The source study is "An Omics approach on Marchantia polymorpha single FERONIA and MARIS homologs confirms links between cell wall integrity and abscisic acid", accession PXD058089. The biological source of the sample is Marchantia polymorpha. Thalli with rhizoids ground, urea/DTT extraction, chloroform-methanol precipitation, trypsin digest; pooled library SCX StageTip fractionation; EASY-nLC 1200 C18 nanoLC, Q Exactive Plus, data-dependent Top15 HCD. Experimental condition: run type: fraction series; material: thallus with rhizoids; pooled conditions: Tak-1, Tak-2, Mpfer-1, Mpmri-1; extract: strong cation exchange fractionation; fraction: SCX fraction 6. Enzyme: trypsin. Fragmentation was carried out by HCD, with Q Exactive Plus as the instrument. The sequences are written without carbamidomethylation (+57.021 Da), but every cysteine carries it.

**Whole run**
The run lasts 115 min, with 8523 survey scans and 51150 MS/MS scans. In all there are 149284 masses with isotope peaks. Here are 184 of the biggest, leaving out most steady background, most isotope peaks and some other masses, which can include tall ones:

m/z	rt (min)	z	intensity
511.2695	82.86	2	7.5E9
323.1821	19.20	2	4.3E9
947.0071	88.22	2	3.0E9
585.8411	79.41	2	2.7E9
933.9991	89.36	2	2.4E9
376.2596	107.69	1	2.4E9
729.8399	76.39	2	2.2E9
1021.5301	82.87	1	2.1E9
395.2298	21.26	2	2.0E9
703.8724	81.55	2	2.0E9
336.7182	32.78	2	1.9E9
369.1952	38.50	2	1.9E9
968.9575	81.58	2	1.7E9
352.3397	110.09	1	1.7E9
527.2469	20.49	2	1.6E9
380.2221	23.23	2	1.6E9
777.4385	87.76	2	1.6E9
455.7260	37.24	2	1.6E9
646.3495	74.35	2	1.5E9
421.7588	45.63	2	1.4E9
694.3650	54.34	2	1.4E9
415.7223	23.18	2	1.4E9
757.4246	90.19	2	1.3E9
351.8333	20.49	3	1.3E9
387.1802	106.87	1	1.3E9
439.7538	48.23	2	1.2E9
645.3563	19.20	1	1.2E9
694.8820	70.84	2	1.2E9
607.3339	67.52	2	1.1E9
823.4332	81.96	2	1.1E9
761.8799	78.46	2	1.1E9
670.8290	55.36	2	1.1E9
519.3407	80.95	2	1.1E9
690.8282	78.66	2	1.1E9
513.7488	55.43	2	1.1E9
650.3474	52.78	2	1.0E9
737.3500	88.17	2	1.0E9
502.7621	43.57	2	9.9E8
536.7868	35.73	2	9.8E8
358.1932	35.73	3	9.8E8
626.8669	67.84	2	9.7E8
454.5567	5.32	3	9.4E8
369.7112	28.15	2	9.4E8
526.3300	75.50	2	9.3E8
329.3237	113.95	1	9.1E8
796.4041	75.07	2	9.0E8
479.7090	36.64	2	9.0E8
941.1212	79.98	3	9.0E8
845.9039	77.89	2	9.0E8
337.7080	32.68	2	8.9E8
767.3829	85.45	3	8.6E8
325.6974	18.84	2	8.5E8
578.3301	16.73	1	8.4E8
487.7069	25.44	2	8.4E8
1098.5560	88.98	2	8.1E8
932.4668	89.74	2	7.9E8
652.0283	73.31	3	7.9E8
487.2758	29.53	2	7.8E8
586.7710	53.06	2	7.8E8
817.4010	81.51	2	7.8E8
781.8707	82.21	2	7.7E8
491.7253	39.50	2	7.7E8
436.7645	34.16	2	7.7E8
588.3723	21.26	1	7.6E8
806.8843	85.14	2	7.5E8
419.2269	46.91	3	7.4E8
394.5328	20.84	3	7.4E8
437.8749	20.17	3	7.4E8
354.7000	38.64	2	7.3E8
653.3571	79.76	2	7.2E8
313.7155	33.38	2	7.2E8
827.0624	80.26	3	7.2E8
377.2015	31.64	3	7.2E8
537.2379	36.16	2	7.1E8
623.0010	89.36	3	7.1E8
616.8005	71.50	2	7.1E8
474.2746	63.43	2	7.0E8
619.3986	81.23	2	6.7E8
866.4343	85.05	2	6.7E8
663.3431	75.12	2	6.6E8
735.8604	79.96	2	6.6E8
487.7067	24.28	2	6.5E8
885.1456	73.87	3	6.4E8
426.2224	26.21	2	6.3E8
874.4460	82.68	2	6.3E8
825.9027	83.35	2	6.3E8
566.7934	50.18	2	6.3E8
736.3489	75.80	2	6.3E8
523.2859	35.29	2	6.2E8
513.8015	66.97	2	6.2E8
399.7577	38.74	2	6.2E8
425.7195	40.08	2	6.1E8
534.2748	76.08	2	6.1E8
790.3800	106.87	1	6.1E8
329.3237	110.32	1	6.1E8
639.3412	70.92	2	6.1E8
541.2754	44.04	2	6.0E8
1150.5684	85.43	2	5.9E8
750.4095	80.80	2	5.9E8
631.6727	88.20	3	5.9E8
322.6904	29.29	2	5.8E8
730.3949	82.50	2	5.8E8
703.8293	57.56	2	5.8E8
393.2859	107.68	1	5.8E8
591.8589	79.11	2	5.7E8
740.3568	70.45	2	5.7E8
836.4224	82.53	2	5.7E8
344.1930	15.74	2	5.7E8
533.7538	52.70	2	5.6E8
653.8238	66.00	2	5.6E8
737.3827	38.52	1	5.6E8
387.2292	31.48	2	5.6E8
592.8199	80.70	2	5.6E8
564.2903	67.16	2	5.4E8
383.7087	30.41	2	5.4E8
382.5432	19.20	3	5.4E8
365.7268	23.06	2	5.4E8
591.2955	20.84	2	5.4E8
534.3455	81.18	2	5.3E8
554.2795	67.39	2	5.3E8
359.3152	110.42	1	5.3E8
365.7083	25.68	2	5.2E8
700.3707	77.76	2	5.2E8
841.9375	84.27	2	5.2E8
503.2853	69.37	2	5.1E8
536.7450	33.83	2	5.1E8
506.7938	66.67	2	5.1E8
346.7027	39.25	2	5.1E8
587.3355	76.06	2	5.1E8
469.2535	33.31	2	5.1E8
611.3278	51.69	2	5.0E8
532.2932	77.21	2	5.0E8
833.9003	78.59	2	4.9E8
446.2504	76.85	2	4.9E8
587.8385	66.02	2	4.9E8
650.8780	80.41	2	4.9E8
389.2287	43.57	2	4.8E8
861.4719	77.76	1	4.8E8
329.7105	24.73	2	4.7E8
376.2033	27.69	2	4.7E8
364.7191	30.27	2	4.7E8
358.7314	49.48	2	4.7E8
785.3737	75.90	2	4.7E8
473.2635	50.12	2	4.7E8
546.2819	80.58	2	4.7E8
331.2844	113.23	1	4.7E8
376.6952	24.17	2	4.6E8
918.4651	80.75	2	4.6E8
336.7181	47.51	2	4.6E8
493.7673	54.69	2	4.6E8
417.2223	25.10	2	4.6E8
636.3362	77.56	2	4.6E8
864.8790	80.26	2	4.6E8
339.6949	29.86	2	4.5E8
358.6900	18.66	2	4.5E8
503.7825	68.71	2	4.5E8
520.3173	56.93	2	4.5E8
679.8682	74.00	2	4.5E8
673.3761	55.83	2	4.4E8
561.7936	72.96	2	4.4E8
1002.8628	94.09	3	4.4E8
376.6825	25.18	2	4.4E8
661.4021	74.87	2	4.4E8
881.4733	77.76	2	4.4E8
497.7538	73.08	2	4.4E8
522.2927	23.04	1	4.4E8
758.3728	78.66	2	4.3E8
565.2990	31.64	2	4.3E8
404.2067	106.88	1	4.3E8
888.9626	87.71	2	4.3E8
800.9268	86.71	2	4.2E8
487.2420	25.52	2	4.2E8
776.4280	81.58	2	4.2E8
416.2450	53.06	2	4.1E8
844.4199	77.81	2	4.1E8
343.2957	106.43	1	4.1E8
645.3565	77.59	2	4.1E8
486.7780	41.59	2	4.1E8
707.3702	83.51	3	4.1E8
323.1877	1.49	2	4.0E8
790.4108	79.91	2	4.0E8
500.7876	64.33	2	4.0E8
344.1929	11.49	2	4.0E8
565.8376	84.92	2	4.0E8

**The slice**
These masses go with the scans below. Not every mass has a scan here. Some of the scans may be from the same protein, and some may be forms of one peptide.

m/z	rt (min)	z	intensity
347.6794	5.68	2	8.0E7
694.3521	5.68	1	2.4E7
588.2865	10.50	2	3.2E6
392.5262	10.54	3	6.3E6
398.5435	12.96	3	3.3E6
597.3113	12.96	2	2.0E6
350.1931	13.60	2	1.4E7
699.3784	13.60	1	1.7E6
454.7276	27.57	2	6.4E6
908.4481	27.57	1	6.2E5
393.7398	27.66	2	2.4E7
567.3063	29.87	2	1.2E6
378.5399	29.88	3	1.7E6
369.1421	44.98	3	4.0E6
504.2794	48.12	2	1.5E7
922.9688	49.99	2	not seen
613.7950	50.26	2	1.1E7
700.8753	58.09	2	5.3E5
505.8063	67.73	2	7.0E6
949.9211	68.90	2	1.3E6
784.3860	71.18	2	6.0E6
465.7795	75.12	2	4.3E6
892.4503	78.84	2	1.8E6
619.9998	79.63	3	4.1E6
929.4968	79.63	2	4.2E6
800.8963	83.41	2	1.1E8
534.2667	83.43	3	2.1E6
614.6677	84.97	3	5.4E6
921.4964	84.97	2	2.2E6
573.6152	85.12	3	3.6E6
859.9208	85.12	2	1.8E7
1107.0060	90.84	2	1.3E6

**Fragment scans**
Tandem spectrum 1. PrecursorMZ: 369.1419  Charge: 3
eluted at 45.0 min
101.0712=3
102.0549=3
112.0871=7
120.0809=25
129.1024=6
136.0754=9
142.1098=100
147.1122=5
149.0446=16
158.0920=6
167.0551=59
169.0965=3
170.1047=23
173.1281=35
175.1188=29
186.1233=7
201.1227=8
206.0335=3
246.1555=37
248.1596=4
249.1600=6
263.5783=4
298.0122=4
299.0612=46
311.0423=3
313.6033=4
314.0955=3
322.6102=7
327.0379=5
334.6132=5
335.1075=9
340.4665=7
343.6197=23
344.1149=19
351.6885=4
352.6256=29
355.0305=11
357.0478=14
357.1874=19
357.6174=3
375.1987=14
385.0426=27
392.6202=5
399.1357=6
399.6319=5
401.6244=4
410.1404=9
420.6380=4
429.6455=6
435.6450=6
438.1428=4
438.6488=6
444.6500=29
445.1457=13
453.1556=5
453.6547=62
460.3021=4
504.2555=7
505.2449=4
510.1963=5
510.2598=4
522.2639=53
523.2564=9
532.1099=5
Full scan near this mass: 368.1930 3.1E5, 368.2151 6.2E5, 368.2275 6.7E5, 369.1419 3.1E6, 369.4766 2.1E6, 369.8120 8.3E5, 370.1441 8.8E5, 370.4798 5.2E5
Match: no peptide assigned

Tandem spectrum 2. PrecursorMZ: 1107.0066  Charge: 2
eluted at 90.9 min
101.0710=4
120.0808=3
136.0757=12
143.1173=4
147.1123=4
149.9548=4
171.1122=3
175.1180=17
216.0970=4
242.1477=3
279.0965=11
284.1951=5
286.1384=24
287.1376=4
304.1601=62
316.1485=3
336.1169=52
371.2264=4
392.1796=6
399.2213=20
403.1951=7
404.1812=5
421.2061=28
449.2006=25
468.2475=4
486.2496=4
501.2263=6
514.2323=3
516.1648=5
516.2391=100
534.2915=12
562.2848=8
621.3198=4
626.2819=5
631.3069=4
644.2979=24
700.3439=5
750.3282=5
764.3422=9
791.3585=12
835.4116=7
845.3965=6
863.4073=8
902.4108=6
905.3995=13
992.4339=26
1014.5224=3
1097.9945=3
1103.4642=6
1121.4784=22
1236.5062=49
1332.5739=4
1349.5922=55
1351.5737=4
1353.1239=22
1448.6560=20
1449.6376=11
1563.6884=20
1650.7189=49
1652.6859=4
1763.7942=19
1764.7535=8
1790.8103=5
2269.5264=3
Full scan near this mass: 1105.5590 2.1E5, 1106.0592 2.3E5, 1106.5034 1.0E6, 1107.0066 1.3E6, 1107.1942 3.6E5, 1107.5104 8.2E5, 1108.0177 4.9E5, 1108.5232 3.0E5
Match: YDGLLSDVLDESNFQPDER as its M+1 isotope - 99%
Fragment ions: 101.0710 is imm(Q), 120.0808 is imm(F), 136.0757 is imm(Y), 143.1173 is internal GL-CO, 171.1122 is internal GL, 175.1180 is y1+, 279.0965 is b2+, 284.1951 is internal GLL, 286.1384 is internal DGL, 304.1601 is y2+, 316.1485 is internal LSD, 336.1169 is b3+, 371.2264 is internal GLLS, 399.2213 is internal DGLL, 421.2061 is a4+, 449.2006 is b4+, 516.2391 is y4+, 534.2915 is a5+, 562.2848 is b5+, 626.2819 is y5-H2O+, 631.3069 is b6-H2O+, 644.2979 is y5+, 764.3422 is b7+, 791.3585 is y6+, 835.4116 is a8+, 845.3965 is b8-H2O+, 863.4073 is b8+, 905.3995 is y7+, 992.4339 is y8+, 1097.9945 is prec-NH3++, 1103.4642 is y9-H2O+, 1121.4784 is y9+, 1236.5062 is y10+, 1332.5739 is y11-NH3+, 1349.5922 is y11+, 1448.6560 is y12+, 1563.6884 is y13+, 1650.7189 is y14+, 1763.7942 is y15+

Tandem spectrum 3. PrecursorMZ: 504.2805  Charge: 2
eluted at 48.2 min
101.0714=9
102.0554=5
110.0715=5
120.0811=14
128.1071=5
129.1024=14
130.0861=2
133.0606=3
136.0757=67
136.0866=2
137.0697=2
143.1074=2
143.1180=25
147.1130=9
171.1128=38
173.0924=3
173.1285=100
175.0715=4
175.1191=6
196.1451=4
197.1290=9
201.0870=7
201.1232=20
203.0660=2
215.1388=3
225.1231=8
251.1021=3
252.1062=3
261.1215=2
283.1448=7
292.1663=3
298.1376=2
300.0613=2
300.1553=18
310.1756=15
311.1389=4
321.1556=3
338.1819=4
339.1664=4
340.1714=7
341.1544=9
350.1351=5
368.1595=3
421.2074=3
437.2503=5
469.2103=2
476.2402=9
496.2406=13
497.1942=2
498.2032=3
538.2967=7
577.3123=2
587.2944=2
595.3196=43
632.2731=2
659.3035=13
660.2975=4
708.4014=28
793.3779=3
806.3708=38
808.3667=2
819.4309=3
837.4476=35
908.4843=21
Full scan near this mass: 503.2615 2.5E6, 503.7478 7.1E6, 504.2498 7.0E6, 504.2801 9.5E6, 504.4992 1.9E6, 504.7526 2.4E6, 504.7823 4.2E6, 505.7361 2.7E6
Match: VAELGTVYR - 99%
Fragment ions: 102.0554 is imm(E), 136.0757 is imm(Y), 143.1180 is a2+, 171.1128 is b2+, 173.0924 is internal AE-CO, 173.1285 is internal TV-CO, 175.1191 is y1+, 201.0870 is internal AE, 201.1232 is internal TV, 300.1553 is b3+, 321.1556 is y2-NH3+, 338.1819 is y2+, 421.2074 is internal GTVY, 437.2503 is y3+, 538.2967 is y4+, 577.3123 is y5-H2O+, 595.3196 is y5+, 708.4014 is y6+, 819.4309 is y7-H2O+, 837.4476 is y7+, 908.4843 is y8+

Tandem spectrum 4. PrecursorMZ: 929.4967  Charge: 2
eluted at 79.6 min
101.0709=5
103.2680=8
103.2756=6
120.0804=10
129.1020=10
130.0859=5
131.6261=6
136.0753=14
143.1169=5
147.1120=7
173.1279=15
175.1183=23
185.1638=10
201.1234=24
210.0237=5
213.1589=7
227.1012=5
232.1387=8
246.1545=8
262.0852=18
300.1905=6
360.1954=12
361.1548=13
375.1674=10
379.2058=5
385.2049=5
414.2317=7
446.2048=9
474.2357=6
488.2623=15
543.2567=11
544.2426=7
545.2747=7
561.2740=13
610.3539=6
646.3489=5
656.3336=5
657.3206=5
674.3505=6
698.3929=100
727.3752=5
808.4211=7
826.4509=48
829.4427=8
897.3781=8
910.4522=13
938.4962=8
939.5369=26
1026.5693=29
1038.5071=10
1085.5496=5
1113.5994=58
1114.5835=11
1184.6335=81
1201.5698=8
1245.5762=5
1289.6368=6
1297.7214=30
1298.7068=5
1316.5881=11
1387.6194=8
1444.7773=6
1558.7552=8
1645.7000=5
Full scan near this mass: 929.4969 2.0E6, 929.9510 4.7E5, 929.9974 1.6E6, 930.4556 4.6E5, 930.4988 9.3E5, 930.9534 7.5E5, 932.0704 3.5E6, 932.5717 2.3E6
Match: TVVNM(ox)IASSIQPIQNAR - 99%
Fragment ions: 101.0709 is imm(Q), 173.1279 is a2+, 175.1183 is y1+, 201.1234 is b2+, 246.1545 is y2+, 262.0852 is internal NM(ox), 300.1905 is b3+, 360.1954 is y3+, 361.1548 is internal VNM(ox), 375.1674 is internal NM(ox)I, 414.2317 is b4+, 446.2048 is internal NM(ox)IA, 474.2357 is internal VNM(ox)I, 488.2623 is y4+, 543.2567 is b5-H2O+, 544.2426 is b5-NH3+, 561.2740 is b5+, 610.3539 is b6-CH4SO+, 656.3336 is b6-H2O+, 657.3206 is b6-NH3+, 674.3505 is b6+, 698.3929 is y6+, 727.3752 is b7-H2O+, 826.4509 is y7+, 829.4427 is y15++, 939.5369 is y8+, 1026.5693 is y9+, 1113.5994 is y10+, 1184.6335 is y11+, 1297.7214 is y12+

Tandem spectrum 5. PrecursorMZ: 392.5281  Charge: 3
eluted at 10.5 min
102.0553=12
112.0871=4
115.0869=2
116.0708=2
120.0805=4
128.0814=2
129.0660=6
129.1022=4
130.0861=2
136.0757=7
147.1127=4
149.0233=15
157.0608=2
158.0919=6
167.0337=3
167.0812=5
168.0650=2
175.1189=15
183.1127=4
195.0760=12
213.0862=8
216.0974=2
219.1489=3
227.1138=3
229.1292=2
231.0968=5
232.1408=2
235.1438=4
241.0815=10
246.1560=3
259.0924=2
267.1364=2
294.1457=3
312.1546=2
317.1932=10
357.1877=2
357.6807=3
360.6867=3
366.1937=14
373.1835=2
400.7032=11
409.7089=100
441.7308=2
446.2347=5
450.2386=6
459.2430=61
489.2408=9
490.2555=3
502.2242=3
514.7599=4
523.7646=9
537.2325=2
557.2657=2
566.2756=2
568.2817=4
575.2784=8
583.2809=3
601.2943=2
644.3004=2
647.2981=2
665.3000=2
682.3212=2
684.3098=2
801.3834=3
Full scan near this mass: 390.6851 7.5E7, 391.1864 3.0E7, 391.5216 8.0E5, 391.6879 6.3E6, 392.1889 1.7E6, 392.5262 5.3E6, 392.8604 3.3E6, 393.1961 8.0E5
Match: EEVSREEAAR - 99%
Fragment ions: 102.0553 is a1+, 112.0871 is imm(R-NH3), 158.0919 is y1-NH3+, 175.1189 is y1+, 229.1292 is y2-NH3+, 231.0968 is a2+, 241.0815 is b2-H2O+, 246.1560 is y2+, 259.0924 is b2+, 317.1932 is y3+, 357.1877 is y6-H2O++, 357.6807 is y6-NH3++, 366.1937 is y6++, 373.1835 is internal SRE, 400.7032 is y7-H2O++, 409.7089 is y7++, 446.2347 is y4+, 450.2386 is y8-H2O++, 459.2430 is y8++, 502.2242 is internal SREE, 514.7599 is y9-H2O++, 523.7646 is y9++, 557.2657 is y5-H2O+, 575.2784 is y5+, 583.2809 is b5-H2O+, 601.2943 is b5+, 801.3834 is y7-NH3+

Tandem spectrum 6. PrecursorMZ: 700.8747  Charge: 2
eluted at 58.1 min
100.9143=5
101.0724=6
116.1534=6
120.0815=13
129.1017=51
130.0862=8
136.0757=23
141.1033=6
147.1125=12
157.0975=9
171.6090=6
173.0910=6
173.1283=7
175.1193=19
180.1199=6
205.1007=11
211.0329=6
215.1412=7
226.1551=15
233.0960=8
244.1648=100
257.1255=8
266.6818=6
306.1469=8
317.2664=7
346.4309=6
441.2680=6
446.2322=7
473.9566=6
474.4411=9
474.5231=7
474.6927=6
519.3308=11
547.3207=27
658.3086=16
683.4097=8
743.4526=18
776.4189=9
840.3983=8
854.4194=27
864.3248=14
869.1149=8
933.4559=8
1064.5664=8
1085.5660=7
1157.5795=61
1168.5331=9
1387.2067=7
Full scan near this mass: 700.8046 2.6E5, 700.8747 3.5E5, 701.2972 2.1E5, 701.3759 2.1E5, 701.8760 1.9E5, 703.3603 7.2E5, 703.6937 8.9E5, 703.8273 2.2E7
Match: (pyro)-QPKPLPVPDSDPK - 99%
Fragment ions: 129.1017 is y1-H2O+, 130.0862 is y1-NH3+, 147.1125 is y1+, 226.1551 is y2-H2O+, 244.1648 is y2+, 446.2322 is y4+, 519.3308 is a5+, 547.3207 is b5+, 658.3086 is y6+, 743.4526 is b7+, 854.4194 is y8+, 1064.5664 is y10+, 1157.5795 is b11+

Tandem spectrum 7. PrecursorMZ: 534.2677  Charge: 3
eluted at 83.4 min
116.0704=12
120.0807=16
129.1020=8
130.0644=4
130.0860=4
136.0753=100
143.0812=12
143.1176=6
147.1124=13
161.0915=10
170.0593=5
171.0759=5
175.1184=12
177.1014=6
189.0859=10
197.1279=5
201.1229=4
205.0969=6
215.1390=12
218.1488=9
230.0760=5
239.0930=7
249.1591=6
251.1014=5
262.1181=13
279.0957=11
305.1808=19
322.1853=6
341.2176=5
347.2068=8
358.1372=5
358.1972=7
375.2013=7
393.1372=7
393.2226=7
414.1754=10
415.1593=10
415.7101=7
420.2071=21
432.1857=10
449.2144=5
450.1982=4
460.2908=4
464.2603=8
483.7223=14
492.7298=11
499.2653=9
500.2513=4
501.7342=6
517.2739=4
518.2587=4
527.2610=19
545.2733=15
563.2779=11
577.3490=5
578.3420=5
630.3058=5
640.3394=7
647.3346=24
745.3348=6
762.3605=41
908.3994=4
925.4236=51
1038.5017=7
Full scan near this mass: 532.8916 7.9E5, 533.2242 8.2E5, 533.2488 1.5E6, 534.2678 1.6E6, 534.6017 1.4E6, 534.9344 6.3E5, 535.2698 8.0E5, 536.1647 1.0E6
Match: STGFGLIYDNLDSAK - 99%
Fragment ions: 120.0807 is imm(F), 129.1020 is y1-H2O+, 130.0860 is y1-NH3+, 136.0753 is imm(Y), 147.1124 is y1+, 161.0915 is a2+, 171.0759 is b2-H2O+, 177.1014 is internal GF-CO, 189.0859 is b2+, 201.1229 is y2-NH3+, 205.0969 is internal GF, 218.1488 is y2+, 230.0760 is internal DN, 251.1014 is internal YD-CO, 262.1181 is internal GFG, 279.0957 is internal YD, 305.1808 is y3+, 375.2013 is internal GFGL, 393.1372 is internal YDN, 420.2071 is y4+, 432.1857 is b5-H2O+, 450.1982 is b5+, 545.2733 is b6-H2O+, 563.2779 is b6+, 630.3058 is y6-NH3+, 647.3346 is y6+, 745.3348 is y7-NH3+, 762.3605 is y7+, 908.3994 is y8-NH3+, 925.4236 is y8+, 1038.5017 is y9+

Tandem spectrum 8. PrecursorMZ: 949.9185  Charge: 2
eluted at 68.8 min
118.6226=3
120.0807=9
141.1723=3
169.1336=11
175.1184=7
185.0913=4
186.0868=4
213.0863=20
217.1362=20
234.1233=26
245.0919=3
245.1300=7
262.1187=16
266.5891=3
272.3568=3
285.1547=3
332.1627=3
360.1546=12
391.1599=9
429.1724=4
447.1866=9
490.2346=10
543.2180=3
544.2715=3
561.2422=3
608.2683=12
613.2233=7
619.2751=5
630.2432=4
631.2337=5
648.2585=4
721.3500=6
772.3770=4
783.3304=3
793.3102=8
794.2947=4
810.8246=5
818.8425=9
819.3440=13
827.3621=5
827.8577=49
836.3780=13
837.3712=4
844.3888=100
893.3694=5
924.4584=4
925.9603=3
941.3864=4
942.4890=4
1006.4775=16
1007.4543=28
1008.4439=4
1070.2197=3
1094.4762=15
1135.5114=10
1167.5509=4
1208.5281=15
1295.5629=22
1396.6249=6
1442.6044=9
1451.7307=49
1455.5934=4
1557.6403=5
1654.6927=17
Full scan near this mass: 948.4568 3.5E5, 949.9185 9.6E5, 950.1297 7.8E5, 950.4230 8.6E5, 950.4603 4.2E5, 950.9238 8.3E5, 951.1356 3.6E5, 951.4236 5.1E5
Match: LMPDFSNSYPQENNSR - 99%
Fragment ions: 120.0807 is imm(F), 175.1184 is y1+, 185.0913 is internal PD-CO, 213.0863 is internal PD, 217.1362 is a2+, 245.1300 is b2+, 360.1546 is internal PDF, 447.1866 is internal PDFS, 490.2346 is y4+, 619.2751 is y5+, 648.2585 is internal PDFSNS, 818.8425 is y14-H2O++, 819.3440 is y14-NH3++, 827.3621 is y7-NH3+, 827.8577 is y14++, 844.3888 is y7+, 893.3694 is y15++, 941.3864 is prec-NH3++, 1007.4543 is y8+, 1094.4762 is y9+, 1208.5281 is y10+, 1295.5629 is y11+, 1442.6044 is y12+, 1557.6403 is y13+, 1654.6927 is y14+

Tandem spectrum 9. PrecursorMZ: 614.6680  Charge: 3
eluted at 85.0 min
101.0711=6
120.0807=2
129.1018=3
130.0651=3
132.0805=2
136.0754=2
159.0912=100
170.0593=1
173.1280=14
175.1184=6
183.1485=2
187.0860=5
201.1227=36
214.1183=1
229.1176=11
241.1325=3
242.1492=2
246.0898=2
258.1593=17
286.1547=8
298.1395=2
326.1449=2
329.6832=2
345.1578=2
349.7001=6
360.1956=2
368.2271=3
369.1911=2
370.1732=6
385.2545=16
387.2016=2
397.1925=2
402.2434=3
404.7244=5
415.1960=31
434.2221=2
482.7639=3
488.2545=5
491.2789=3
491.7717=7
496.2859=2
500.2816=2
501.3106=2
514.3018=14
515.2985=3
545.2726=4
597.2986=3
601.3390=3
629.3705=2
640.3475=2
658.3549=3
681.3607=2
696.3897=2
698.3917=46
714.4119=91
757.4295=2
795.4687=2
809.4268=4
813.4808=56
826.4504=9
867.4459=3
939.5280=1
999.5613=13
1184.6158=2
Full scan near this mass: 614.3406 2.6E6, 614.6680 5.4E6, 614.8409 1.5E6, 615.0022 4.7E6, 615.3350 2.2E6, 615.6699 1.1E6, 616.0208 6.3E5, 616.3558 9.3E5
Relative to scan 4, the neutral mass is about 16.00 Da lighter. The peaks in common include that scan's b2+, y1+, y3+, y4+, y6+, y7+ and y8+. Shifted by that mass: scan 4's b5+ to 545.2726, b6+ to 658.3549.
Match: TVVNMIASSIQPIQNAR - 99%
Fragment ions: 101.0711 is imm(Q), 173.1280 is a2+, 175.1184 is y1+, 201.1227 is b2+, 345.1578 is internal VNM, 349.7001 is y6++, 360.1956 is y3+, 488.2545 is y4+, 545.2726 is b5+, 601.3390 is y5+, 640.3475 is b6-H2O+, 658.3549 is b6+, 681.3607 is y6-NH3+, 698.3917 is y6+, 809.4268 is y7-NH3+, 826.4504 is y7+, 939.5280 is y8+

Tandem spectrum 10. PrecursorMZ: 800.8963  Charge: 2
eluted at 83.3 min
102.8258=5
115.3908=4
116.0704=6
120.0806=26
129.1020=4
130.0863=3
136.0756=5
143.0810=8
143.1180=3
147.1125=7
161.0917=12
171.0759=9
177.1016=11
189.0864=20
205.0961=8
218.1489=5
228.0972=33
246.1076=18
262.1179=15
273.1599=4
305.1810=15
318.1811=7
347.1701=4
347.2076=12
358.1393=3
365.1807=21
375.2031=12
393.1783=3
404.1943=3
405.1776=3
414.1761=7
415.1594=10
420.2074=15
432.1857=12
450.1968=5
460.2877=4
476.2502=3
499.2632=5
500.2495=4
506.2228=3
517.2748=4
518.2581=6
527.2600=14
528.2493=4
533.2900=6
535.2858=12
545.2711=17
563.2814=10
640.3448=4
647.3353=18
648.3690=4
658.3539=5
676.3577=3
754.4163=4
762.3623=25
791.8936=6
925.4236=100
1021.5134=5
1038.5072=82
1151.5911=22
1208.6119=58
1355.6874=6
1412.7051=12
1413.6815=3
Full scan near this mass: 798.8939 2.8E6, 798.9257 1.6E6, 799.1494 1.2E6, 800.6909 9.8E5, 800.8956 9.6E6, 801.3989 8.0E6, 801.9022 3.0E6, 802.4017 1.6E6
The same neutral mass as scan 7, in a different charge state and at about the same time. The peaks in common include scan 7's y1+, y2+, y3+, y4+, y6+, y7+, y8+ and y9+.
Match: STGFGLIYDNLDSAK - 99%
Fragment ions: 120.0806 is imm(F), 129.1020 is y1-H2O+, 130.0863 is y1-NH3+, 136.0756 is imm(Y), 147.1125 is y1+, 161.0917 is a2+, 171.0759 is b2-H2O+, 177.1016 is internal GF-CO, 189.0864 is b2+, 205.0961 is internal GF, 218.1489 is y2+, 228.0972 is b3-H2O+, 246.1076 is b3+, 262.1179 is internal GFG, 305.1810 is y3+, 318.1811 is internal FGL, 365.1807 is a4+, 375.2031 is internal GFGL, 393.1783 is b4+, 420.2074 is y4+, 432.1857 is b5-H2O+, 450.1968 is b5+, 506.2228 is internal IYDN, 533.2900 is y5+, 535.2858 is a6+, 545.2711 is b6-H2O+, 563.2814 is b6+, 647.3353 is y6+, 648.3690 is a7+, 658.3539 is b7-H2O+, 676.3577 is b7+, 762.3623 is y7+, 791.8936 is prec-H2O++, 925.4236 is y8+, 1038.5072 is y9+, 1151.5911 is y10+, 1208.6119 is y11+, 1355.6874 is y12+, 1412.7051 is y13+

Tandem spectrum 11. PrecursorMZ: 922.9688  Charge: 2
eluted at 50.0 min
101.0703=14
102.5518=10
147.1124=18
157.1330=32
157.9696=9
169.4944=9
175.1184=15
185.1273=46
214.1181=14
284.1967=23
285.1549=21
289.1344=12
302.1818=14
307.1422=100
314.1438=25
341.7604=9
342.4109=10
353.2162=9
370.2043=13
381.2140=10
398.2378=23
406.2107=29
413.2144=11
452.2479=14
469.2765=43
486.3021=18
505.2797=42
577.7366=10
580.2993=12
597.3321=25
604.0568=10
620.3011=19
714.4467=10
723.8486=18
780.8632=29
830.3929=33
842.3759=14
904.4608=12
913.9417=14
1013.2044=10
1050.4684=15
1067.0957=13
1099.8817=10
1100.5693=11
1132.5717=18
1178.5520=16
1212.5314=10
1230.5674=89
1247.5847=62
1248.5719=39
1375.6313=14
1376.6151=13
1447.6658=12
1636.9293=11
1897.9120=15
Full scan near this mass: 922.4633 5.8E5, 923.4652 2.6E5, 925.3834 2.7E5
Match: unassigned

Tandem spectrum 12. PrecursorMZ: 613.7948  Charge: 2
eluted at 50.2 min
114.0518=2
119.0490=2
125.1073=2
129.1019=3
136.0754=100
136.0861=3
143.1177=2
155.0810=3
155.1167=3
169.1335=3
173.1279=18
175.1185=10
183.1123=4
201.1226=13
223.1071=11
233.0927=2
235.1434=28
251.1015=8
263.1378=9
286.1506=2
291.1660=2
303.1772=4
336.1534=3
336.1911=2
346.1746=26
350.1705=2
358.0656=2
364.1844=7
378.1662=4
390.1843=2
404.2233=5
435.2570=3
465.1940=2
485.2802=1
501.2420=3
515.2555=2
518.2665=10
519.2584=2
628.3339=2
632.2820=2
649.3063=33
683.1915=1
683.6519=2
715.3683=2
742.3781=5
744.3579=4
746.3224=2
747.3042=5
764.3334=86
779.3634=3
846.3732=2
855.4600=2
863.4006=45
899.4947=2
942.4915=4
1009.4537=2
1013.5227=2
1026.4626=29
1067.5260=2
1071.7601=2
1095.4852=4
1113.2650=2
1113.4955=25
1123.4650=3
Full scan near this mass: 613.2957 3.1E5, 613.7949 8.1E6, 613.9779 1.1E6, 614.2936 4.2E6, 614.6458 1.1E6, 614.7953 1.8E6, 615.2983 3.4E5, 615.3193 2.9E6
Match: LSYVDMNTQR - 99%
Fragment ions: 136.0754 is imm(Y), 173.1279 is a2+, 175.1185 is y1+, 183.1123 is b2-H2O+, 201.1226 is b2+, 223.1071 is internal SY-CO, 233.0927 is internal SY-H2O, 235.1434 is internal YV-CO, 251.1015 is internal SY, 263.1378 is internal YV, 286.1506 is y2-NH3+, 303.1772 is y2+, 336.1911 is a3+, 346.1746 is b3-H2O+, 350.1705 is internal SYV, 364.1844 is b3+, 378.1662 is internal YVD, 404.2233 is y3+, 465.1940 is internal SYVD, 501.2420 is y4-NH3+, 518.2665 is y4+, 632.2820 is y5-NH3+, 649.3063 is y5+, 746.3224 is y6-H2O+, 747.3042 is y6-NH3+, 764.3334 is y6+, 846.3732 is y7-NH3+, 863.4006 is y7+, 1026.4626 is y8+, 1095.4852 is y9-H2O+, 1113.4955 is y9+

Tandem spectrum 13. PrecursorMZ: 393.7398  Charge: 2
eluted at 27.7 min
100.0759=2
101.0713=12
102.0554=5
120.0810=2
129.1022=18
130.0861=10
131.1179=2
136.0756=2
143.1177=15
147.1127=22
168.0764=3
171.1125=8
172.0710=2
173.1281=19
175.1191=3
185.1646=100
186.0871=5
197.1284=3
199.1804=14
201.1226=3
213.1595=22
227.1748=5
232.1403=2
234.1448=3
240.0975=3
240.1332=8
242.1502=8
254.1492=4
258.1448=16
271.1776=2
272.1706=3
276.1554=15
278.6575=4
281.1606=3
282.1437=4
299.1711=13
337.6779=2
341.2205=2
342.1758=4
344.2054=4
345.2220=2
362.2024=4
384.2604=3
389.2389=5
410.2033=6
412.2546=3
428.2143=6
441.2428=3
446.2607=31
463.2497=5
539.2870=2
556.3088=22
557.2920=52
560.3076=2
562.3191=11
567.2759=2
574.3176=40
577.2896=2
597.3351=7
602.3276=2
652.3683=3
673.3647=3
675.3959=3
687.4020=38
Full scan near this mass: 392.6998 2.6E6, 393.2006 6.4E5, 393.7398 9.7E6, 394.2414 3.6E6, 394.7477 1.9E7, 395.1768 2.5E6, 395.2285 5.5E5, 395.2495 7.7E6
Match: VLQGIEK - 80% / VIQGIEK - 20%
Mass alone cannot separate the I and L versions.
Fragment ions for the leading candidate: 101.0713 is imm(Q), 102.0554 is imm(E), 129.1022 is y1-H2O+, 130.0861 is y1-NH3+, 143.1177 is internal GI-CO, 147.1127 is y1+, 171.1125 is internal GI, 185.1646 is a2+, 186.0871 is internal QG, 213.1595 is b2+, 242.1502 is internal LQ, 258.1448 is y2-H2O+, 276.1554 is y2+, 278.6575 is y5-H2O++, 299.1711 is internal LQG, 341.2205 is b3+, 344.2054 is y6++, 389.2389 is y3+, 412.2546 is internal LQGI, 428.2143 is internal QGIE, 446.2607 is y4+, 556.3088 is y5-H2O+, 557.2920 is y5-NH3+, 574.3176 is y5+, 687.4020 is y6+

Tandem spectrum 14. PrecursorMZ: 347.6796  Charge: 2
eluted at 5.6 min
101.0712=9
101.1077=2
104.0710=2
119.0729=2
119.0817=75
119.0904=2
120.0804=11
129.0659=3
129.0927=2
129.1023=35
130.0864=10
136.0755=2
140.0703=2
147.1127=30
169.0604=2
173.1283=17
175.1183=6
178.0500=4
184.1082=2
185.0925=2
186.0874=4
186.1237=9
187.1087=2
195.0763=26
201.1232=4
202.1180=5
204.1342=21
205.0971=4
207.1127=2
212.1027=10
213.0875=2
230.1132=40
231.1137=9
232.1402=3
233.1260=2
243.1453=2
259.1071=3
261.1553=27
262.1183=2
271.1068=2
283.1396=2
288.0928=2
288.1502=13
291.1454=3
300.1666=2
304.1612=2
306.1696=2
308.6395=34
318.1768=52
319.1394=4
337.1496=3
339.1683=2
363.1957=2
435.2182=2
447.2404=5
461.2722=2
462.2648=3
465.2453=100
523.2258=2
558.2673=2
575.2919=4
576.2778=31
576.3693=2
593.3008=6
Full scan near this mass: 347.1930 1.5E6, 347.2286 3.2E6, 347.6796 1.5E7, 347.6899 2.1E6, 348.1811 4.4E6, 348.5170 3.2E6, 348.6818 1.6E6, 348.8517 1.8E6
Match: TQFGGGK - 99%
Fragment ions: 101.0712 is imm(Q), 101.1077 is imm(K), 120.0804 is imm(F), 129.1023 is y1-H2O+, 130.0864 is y1-NH3+, 147.1127 is y1+, 186.1237 is y2-H2O+, 187.1087 is y2-NH3+, 202.1180 is a2+, 204.1342 is y2+, 205.0971 is internal FG, 212.1027 is b2-H2O+, 213.0875 is b2-NH3+, 230.1132 is b2+, 233.1260 is y5++, 243.1453 is y3-H2O+, 261.1553 is y3+, 262.1183 is internal FGG, 300.1666 is y4-H2O+, 318.1768 is y4+, 319.1394 is internal FGGG, 339.1683 is prec-NH3++, 465.2453 is y5+, 576.2778 is y6-NH3+, 593.3008 is y6+

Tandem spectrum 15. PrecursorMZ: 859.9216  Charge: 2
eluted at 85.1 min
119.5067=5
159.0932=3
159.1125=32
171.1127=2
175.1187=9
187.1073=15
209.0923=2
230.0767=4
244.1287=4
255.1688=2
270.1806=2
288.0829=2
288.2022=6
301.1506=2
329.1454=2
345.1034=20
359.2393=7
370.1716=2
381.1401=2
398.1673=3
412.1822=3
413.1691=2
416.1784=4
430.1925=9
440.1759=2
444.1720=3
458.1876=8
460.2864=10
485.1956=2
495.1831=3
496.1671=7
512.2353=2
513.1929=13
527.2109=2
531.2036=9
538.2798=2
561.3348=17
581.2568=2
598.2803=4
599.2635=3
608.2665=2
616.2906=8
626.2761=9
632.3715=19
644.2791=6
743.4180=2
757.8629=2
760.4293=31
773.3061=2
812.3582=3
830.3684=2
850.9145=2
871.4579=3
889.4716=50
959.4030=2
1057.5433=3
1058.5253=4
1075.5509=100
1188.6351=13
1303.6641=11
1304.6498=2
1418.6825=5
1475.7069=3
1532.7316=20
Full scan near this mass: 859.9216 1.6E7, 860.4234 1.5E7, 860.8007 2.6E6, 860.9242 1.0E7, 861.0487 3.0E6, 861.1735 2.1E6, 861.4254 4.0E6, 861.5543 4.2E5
Match: SVGGDDIWEQATTALR - 99%
Fragment ions: 159.0932 is imm(W), 159.1125 is a2+, 175.1187 is y1+, 187.1073 is b2+, 230.0767 is internal GGD, 244.1287 is b3+, 288.0829 is internal GDD, 288.2022 is y2+, 301.1506 is b4+, 329.1454 is internal EQA, 345.1034 is internal GGDD, 359.2393 is y3+, 398.1673 is b5-H2O+, 416.1784 is b5+, 430.1925 is internal EQAT, 460.2864 is y4+, 513.1929 is b6-H2O+, 531.2036 is b6+, 538.2798 is y9++, 561.3348 is y5+, 626.2761 is b7-H2O+, 632.3715 is y6+, 757.8629 is y14-H2O++, 760.4293 is y7+, 812.3582 is b8-H2O+, 830.3684 is b8+, 850.9145 is prec-H2O++, 871.4579 is y8-H2O+, 889.4716 is y8+, 959.4030 is b9+, 1057.5433 is y9-H2O+, 1058.5253 is y9-NH3+, 1075.5509 is y9+, 1188.6351 is y10+, 1303.6641 is y11+, 1418.6825 is y12+, 1475.7069 is y13+, 1532.7316 is y14+

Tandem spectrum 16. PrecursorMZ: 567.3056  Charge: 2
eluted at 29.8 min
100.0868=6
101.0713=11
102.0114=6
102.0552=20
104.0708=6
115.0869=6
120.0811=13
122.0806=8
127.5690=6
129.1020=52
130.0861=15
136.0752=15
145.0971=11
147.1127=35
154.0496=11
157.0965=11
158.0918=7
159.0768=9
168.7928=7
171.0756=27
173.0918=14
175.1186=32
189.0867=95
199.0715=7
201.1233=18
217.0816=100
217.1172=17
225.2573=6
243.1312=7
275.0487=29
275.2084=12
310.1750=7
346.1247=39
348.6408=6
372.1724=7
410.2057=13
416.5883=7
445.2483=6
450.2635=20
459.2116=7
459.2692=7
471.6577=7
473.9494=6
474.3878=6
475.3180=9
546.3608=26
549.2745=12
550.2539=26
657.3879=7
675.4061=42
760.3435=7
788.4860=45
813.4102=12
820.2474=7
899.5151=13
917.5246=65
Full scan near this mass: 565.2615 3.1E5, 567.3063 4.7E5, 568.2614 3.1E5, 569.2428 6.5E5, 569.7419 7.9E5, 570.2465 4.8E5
Match: SEELEASLKK - 99%
Fragment ions: 102.0552 is imm(E), 129.1020 is y1-H2O+, 130.0861 is y1-NH3+, 147.1127 is y1+, 159.0768 is internal AS, 189.0867 is a2+, 199.0715 is b2-H2O+, 201.1233 is internal SL, 217.0816 is b2+, 275.2084 is y2+, 346.1247 is b3+, 450.2635 is y8-H2O++, 459.2116 is b4+, 459.2692 is y8++, 475.3180 is y4+, 546.3608 is y5+, 657.3879 is y6-H2O+, 675.4061 is y6+, 788.4860 is y7+, 899.5151 is y8-H2O+, 917.5246 is y8+

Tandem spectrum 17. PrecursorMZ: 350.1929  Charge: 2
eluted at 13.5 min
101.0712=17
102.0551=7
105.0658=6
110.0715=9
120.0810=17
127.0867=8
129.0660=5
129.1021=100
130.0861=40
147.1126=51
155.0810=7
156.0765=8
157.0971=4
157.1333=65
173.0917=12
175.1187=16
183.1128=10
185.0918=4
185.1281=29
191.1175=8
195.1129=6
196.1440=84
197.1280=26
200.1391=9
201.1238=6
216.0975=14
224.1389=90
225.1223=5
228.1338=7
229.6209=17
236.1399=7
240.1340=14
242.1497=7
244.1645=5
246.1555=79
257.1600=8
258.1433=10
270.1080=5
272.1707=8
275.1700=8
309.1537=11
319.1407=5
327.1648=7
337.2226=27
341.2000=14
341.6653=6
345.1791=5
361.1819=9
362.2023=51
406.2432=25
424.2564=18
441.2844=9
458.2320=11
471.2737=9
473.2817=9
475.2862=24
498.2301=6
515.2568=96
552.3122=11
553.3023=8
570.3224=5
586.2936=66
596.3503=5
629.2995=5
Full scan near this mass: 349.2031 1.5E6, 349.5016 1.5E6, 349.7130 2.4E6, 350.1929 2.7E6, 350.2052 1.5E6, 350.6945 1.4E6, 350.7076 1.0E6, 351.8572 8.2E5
Match: LAGPDAR - 99%
Fragment ions: 157.1333 is a2+, 175.1187 is y1+, 185.1281 is b2+, 224.1389 is b3-H2O+, 229.6209 is y4++, 242.1497 is b3+, 246.1555 is y2+, 270.1080 is internal GPD, 361.1819 is y3+, 458.2320 is y4+, 498.2301 is y5-NH3+, 515.2568 is y5+, 586.2936 is y6+

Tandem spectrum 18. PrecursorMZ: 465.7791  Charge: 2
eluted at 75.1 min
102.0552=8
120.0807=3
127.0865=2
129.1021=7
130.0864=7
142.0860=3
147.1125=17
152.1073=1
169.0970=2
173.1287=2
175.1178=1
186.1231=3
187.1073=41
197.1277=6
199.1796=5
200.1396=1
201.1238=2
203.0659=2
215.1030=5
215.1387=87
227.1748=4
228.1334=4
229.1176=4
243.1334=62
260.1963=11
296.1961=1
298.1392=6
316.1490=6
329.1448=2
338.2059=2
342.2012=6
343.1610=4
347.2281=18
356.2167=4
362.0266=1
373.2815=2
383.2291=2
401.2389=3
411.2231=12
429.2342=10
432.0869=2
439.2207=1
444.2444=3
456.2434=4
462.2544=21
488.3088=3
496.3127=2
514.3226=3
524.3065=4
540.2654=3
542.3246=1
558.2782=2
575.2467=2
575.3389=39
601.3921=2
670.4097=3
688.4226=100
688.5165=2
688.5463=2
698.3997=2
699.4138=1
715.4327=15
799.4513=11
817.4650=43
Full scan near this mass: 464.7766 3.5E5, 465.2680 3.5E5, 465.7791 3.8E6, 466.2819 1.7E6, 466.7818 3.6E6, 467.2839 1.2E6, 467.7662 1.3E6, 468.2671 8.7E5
Match: LEILDSIK - 99%
Fragment ions: 102.0552 is imm(E), 129.1021 is y1-H2O+, 130.0864 is y1-NH3+, 147.1125 is y1+, 173.1287 is internal SI-CO, 199.1796 is internal IL-CO, 201.1238 is internal SI, 203.0659 is internal DS, 215.1387 is a2+, 227.1748 is internal IL, 229.1176 is internal LD, 243.1334 is b2+, 260.1963 is y2+, 298.1392 is internal LDS-H2O, 316.1490 is internal LDS, 338.2059 is b3-H2O+, 342.2012 is internal ILD, 347.2281 is y3+, 356.2167 is b3+, 429.2342 is internal ILDS, 444.2444 is y4-H2O+, 462.2544 is y4+, 575.3389 is y5+, 670.4097 is y6-H2O+, 688.4226 is y6+, 799.4513 is y7-H2O+, 817.4650 is y7+

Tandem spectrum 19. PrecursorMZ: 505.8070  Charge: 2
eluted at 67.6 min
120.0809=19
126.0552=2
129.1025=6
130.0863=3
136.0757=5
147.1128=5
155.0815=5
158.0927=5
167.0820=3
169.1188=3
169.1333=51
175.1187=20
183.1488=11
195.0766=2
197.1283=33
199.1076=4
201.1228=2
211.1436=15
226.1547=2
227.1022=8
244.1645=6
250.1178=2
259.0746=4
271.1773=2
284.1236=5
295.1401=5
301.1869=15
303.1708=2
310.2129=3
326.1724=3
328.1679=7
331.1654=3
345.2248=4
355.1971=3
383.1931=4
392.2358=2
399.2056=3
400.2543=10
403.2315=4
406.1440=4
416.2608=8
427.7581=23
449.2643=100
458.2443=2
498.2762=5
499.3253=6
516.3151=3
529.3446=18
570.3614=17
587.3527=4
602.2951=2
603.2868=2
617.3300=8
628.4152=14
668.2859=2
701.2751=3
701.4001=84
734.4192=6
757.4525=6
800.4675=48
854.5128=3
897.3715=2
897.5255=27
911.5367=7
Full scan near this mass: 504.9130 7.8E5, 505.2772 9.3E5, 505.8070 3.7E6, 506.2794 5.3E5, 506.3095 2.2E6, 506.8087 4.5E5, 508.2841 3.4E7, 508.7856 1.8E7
Match: IPVMAVVGPK - 99%
Fragment ions: 129.1025 is y1-H2O+, 130.0863 is y1-NH3+, 147.1128 is y1+, 155.0815 is internal GP, 169.1333 is internal PV-CO, 183.1488 is a2+, 197.1283 is internal PV, 211.1436 is b2+, 226.1547 is y2-H2O+, 244.1645 is y2+, 301.1869 is y3+, 310.2129 is b3+, 328.1679 is internal PVM, 399.2056 is internal PVMA, 400.2543 is y4+, 449.2643 is y9++, 498.2762 is internal PVMAV, 499.3253 is y5+, 570.3614 is y6+, 701.4001 is y7+, 800.4675 is y8+, 897.5255 is y9+

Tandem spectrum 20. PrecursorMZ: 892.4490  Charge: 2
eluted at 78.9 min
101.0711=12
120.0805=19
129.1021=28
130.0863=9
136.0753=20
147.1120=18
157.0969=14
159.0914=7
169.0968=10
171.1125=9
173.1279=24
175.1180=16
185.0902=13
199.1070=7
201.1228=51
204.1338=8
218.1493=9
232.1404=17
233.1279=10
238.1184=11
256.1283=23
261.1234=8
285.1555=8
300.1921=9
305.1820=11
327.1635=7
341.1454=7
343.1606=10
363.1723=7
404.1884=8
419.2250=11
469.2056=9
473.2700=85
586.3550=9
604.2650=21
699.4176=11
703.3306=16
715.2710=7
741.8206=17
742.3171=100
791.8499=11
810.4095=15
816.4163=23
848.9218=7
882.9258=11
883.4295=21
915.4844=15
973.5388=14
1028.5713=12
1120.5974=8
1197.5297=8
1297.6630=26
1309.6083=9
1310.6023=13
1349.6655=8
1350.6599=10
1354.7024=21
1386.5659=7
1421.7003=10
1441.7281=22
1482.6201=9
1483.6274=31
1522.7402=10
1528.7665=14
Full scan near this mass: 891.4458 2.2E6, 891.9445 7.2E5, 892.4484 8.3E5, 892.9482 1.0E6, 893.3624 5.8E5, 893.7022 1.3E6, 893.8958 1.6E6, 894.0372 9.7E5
Match: SPASSGPGDLVLVAEGDGR - 99%
Fragment ions: 157.0969 is a2+, 175.1180 is y1+, 185.0902 is b2+, 232.1404 is y2+, 238.1184 is b3-H2O+, 256.1283 is b3+, 343.1606 is b4+, 404.1884 is y4+, 469.2056 is b6-H2O+, 604.2650 is y6+, 703.3306 is y7+, 816.4163 is y8+, 848.9218 is y18++, 883.4295 is prec-H2O++, 915.4844 is y9+, 1028.5713 is y10+, 1297.6630 is y13+, 1354.7024 is y14+, 1441.7281 is y15+, 1528.7665 is y16+

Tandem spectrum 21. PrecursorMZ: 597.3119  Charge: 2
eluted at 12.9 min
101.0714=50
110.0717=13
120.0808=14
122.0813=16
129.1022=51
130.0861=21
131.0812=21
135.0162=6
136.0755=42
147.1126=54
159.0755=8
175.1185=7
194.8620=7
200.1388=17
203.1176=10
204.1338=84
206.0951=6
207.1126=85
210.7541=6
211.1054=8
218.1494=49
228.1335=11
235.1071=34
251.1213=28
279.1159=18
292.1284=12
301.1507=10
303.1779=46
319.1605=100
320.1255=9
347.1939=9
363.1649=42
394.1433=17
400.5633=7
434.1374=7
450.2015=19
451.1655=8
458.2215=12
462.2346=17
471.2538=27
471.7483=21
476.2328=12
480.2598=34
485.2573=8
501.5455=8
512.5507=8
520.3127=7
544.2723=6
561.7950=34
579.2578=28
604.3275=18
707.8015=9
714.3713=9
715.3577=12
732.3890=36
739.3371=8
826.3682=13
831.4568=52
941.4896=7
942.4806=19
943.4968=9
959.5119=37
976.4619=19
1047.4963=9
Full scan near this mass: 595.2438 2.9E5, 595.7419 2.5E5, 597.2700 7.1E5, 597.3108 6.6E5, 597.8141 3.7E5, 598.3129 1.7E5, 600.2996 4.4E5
Match: AYQVQKEEAK - 99%
Fragment ions: 101.0714 is imm(Q), 129.1022 is y1-H2O+, 130.0861 is y1-NH3+, 136.0755 is imm(Y), 147.1126 is y1+, 200.1388 is y2-H2O+, 207.1126 is a2+, 218.1494 is y2+, 228.1335 is internal QV, 235.1071 is b2+, 292.1284 is internal YQ, 347.1939 is y3+, 363.1649 is b3+, 458.2215 is y4-H2O+, 462.2346 is b4+, 471.2538 is y8-H2O++, 471.7483 is y8-NH3++, 476.2328 is y4+, 480.2598 is y8++, 561.7950 is y9++, 604.3275 is y5+, 714.3713 is y6-H2O+, 715.3577 is y6-NH3+, 732.3890 is y6+, 831.4568 is y7+, 941.4896 is y8-H2O+, 942.4806 is y8-NH3+, 959.5119 is y8+, 976.4619 is b8+, 1047.4963 is b9+

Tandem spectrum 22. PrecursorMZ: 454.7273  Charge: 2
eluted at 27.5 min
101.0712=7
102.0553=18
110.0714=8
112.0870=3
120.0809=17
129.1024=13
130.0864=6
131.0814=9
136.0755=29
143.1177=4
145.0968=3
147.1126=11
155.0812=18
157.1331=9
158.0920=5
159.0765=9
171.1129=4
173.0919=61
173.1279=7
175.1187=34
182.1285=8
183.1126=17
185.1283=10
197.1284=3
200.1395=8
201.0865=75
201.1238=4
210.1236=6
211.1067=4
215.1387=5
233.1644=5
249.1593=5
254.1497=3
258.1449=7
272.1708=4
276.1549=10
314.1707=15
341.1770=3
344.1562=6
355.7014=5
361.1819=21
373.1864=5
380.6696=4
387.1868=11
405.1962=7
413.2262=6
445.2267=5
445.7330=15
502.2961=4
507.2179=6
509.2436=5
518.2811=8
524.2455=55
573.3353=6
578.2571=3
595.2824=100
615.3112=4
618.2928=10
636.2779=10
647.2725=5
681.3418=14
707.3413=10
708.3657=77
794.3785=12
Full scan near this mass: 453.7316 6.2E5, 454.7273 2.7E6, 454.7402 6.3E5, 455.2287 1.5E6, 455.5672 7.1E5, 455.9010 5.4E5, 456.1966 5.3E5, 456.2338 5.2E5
Match: AEIAYGER - 99%
Fragment ions: 102.0553 is imm(E), 112.0870 is imm(R-NH3), 136.0755 is imm(Y), 157.1331 is internal IA-CO, 158.0920 is y1-NH3+, 173.0919 is a2+, 175.1187 is y1+, 185.1283 is internal IA, 201.0865 is b2+, 314.1707 is b3+, 344.1562 is y3-NH3+, 361.1819 is y3+, 507.2179 is y4-NH3+, 524.2455 is y4+, 578.2571 is y5-NH3+, 595.2824 is y5+, 708.3657 is y6+

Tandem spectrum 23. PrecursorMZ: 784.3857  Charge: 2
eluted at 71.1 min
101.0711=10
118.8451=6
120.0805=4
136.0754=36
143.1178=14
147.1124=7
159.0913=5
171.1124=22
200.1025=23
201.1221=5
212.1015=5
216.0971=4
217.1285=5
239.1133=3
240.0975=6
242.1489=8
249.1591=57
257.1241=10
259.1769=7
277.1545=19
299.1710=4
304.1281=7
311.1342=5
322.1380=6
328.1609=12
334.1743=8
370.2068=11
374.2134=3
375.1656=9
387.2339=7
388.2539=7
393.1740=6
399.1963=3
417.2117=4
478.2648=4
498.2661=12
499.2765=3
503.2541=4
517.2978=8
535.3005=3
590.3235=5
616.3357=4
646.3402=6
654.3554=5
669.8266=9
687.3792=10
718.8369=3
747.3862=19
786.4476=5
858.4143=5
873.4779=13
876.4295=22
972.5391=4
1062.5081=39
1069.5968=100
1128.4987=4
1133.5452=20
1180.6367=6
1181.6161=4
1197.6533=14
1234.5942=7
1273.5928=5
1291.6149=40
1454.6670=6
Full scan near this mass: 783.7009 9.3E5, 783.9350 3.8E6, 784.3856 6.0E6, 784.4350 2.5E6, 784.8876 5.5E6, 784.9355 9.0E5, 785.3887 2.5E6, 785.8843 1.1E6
Match: IYGTAWETEEQLK - 99%
Fragment ions: 101.0711 is imm(Q), 136.0754 is imm(Y), 147.1124 is y1+, 159.0913 is imm(W), 249.1591 is a2+, 277.1545 is b2+, 304.1281 is internal YGT-H2O, 322.1380 is internal YGT, 334.1743 is b3+, 388.2539 is y3+, 393.1740 is internal YGTA, 417.2117 is b4-H2O+, 517.2978 is y4+, 646.3402 is y5+, 718.8369 is y12-H2O++, 747.3862 is y6+, 858.4143 is y7-H2O+, 876.4295 is y7+, 1062.5081 is y8+, 1133.5452 is y9+, 1234.5942 is y10+, 1273.5928 is y11-H2O+, 1291.6149 is y11+, 1454.6670 is y12+
Probably mixed in: AVAQQPVSVAIEAAGR, 2+, precursor 783.94. Ions: 171.1124 is b2+, 242.1489 is b3+, 370.2068 is b4+, 374.2134 is y4+, 498.2661 is b5+, 503.2541 is y5+, 616.3357 is y6+, 687.3792 is y7+, 786.4476 is y8+, 873.4779 is y9+, 972.5391 is y10+, 1069.5968 is y11+, 1197.6533 is y12+

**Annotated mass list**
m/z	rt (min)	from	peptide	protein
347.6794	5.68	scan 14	TQFGGGK	40S ribosomal protein S24 (A0A176VGK8)
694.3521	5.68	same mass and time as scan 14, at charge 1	TQFGGGK	40S ribosomal protein S24 (A0A176VGK8)
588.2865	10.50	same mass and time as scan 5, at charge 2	EEVSREEAAR	threonine--tRNA ligase (A0A176VFV9)
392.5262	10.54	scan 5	EEVSREEAAR	threonine--tRNA ligase (A0A176VFV9)
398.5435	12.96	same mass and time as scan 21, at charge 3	AYQVQKEEAK	threonine--tRNA ligase (A0A176VFV9)
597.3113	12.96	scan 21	AYQVQKEEAK	threonine--tRNA ligase (A0A176VFV9)
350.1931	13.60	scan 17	LAGPDAR	glutathione transferase (A0A176WF49)
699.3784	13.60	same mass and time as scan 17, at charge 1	LAGPDAR	glutathione transferase (A0A176WF49)
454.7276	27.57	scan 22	AEIAYGER	threonine--tRNA ligase (A0A176VFV9)
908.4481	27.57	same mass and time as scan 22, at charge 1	AEIAYGER	threonine--tRNA ligase (A0A176VFV9)
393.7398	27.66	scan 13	VLQGIEK (I or L uncertain)	glutathione transferase (A0A176WF49)
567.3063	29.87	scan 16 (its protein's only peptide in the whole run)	SEELEASLKK	Major facilitator superfamily (MFS) profile domain-containing protein (A0AAF6BS65) (rests on one peptide)
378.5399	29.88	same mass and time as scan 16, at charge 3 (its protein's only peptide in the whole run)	SEELEASLKK	Major facilitator superfamily (MFS) profile domain-containing protein (A0AAF6BS65) (rests on one peptide)
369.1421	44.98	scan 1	not assigned	-
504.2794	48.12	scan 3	VAELGTVYR	threonine--tRNA ligase (A0A176VFV9)
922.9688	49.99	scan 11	not assigned	-
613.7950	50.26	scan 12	LSYVDMNTQR	threonine--tRNA ligase (A0A176VFV9)
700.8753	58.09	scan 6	(pyro)-QPKPLPVPDSDPK	Nop domain-containing protein (A0A176WAA2)
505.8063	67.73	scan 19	IPVMAVVGPK	threonine--tRNA ligase (A0A176VFV9)
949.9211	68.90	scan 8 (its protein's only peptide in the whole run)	LMPDFSNSYPQENNSR	ribonuclease Z (A0AAF6BYC6) (rests on one peptide)
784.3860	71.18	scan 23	IYGTAWETEEQLK	threonine--tRNA ligase (A0A176VFV9)
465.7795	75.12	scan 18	LEILDSIK	threonine--tRNA ligase (A0A176VFV9)
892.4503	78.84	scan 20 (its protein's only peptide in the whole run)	SPASSGPGDLVLVAEGDGR	Uncharacterized protein (A0A176W9H4) (rests on one peptide)
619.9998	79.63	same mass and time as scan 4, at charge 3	TVVNM(ox)IASSIQPIQNAR	glutathione transferase (A0A176WF49)
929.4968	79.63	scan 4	TVVNM(ox)IASSIQPIQNAR	glutathione transferase (A0A176WF49)
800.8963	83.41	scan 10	STGFGLIYDNLDSAK	40S ribosomal protein S24 (A0A176VGK8)
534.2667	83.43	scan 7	STGFGLIYDNLDSAK	40S ribosomal protein S24 (A0A176VGK8)
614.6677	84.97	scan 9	TVVNMIASSIQPIQNAR	glutathione transferase (A0A176WF49)
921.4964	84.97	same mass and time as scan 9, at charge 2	TVVNMIASSIQPIQNAR	glutathione transferase (A0A176WF49)
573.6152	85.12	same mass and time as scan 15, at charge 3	SVGGDDIWEQATTALR	threonine--tRNA ligase (A0A176VFV9)
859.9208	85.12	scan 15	SVGGDDIWEQATTALR	threonine--tRNA ligase (A0A176VFV9)
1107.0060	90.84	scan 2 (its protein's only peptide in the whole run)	YDGLLSDVLDESNFQPDER as its M+1 isotope	Uncharacterized protein (A0A176W9H4) (rests on one peptide)

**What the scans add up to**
- Scans 2 and 20: 2 peptides of Uncharacterized protein (AXG93_3884s1330, A0A176W9H4). These scans cover residues 110-128 and 413-431 of its 440 residues.
- Scans 3, 5, 12, 15, 18, 19, 21, 22 and 23: 9 peptides of threonine--tRNA ligase (AXG93_313s1010, A0A176VFV9). These scans cover residues 235-244, 255-262, 341-363, 480-488, 552-567, 620-629, 694-701 and 714-723 of its 762 residues.
- Scans 4, 9, 13 and 17: 3 peptides of glutathione transferase (AXG93_4874s1100, A0A176WF49). These scans cover residues 110-140 of its 411 residues.
- Scans 7, 10 and 14: 2 peptides of 40S ribosomal protein S24 (AXG93_1040s1250, A0A176VGK8). These scans cover residues 65-86 of its 137 residues.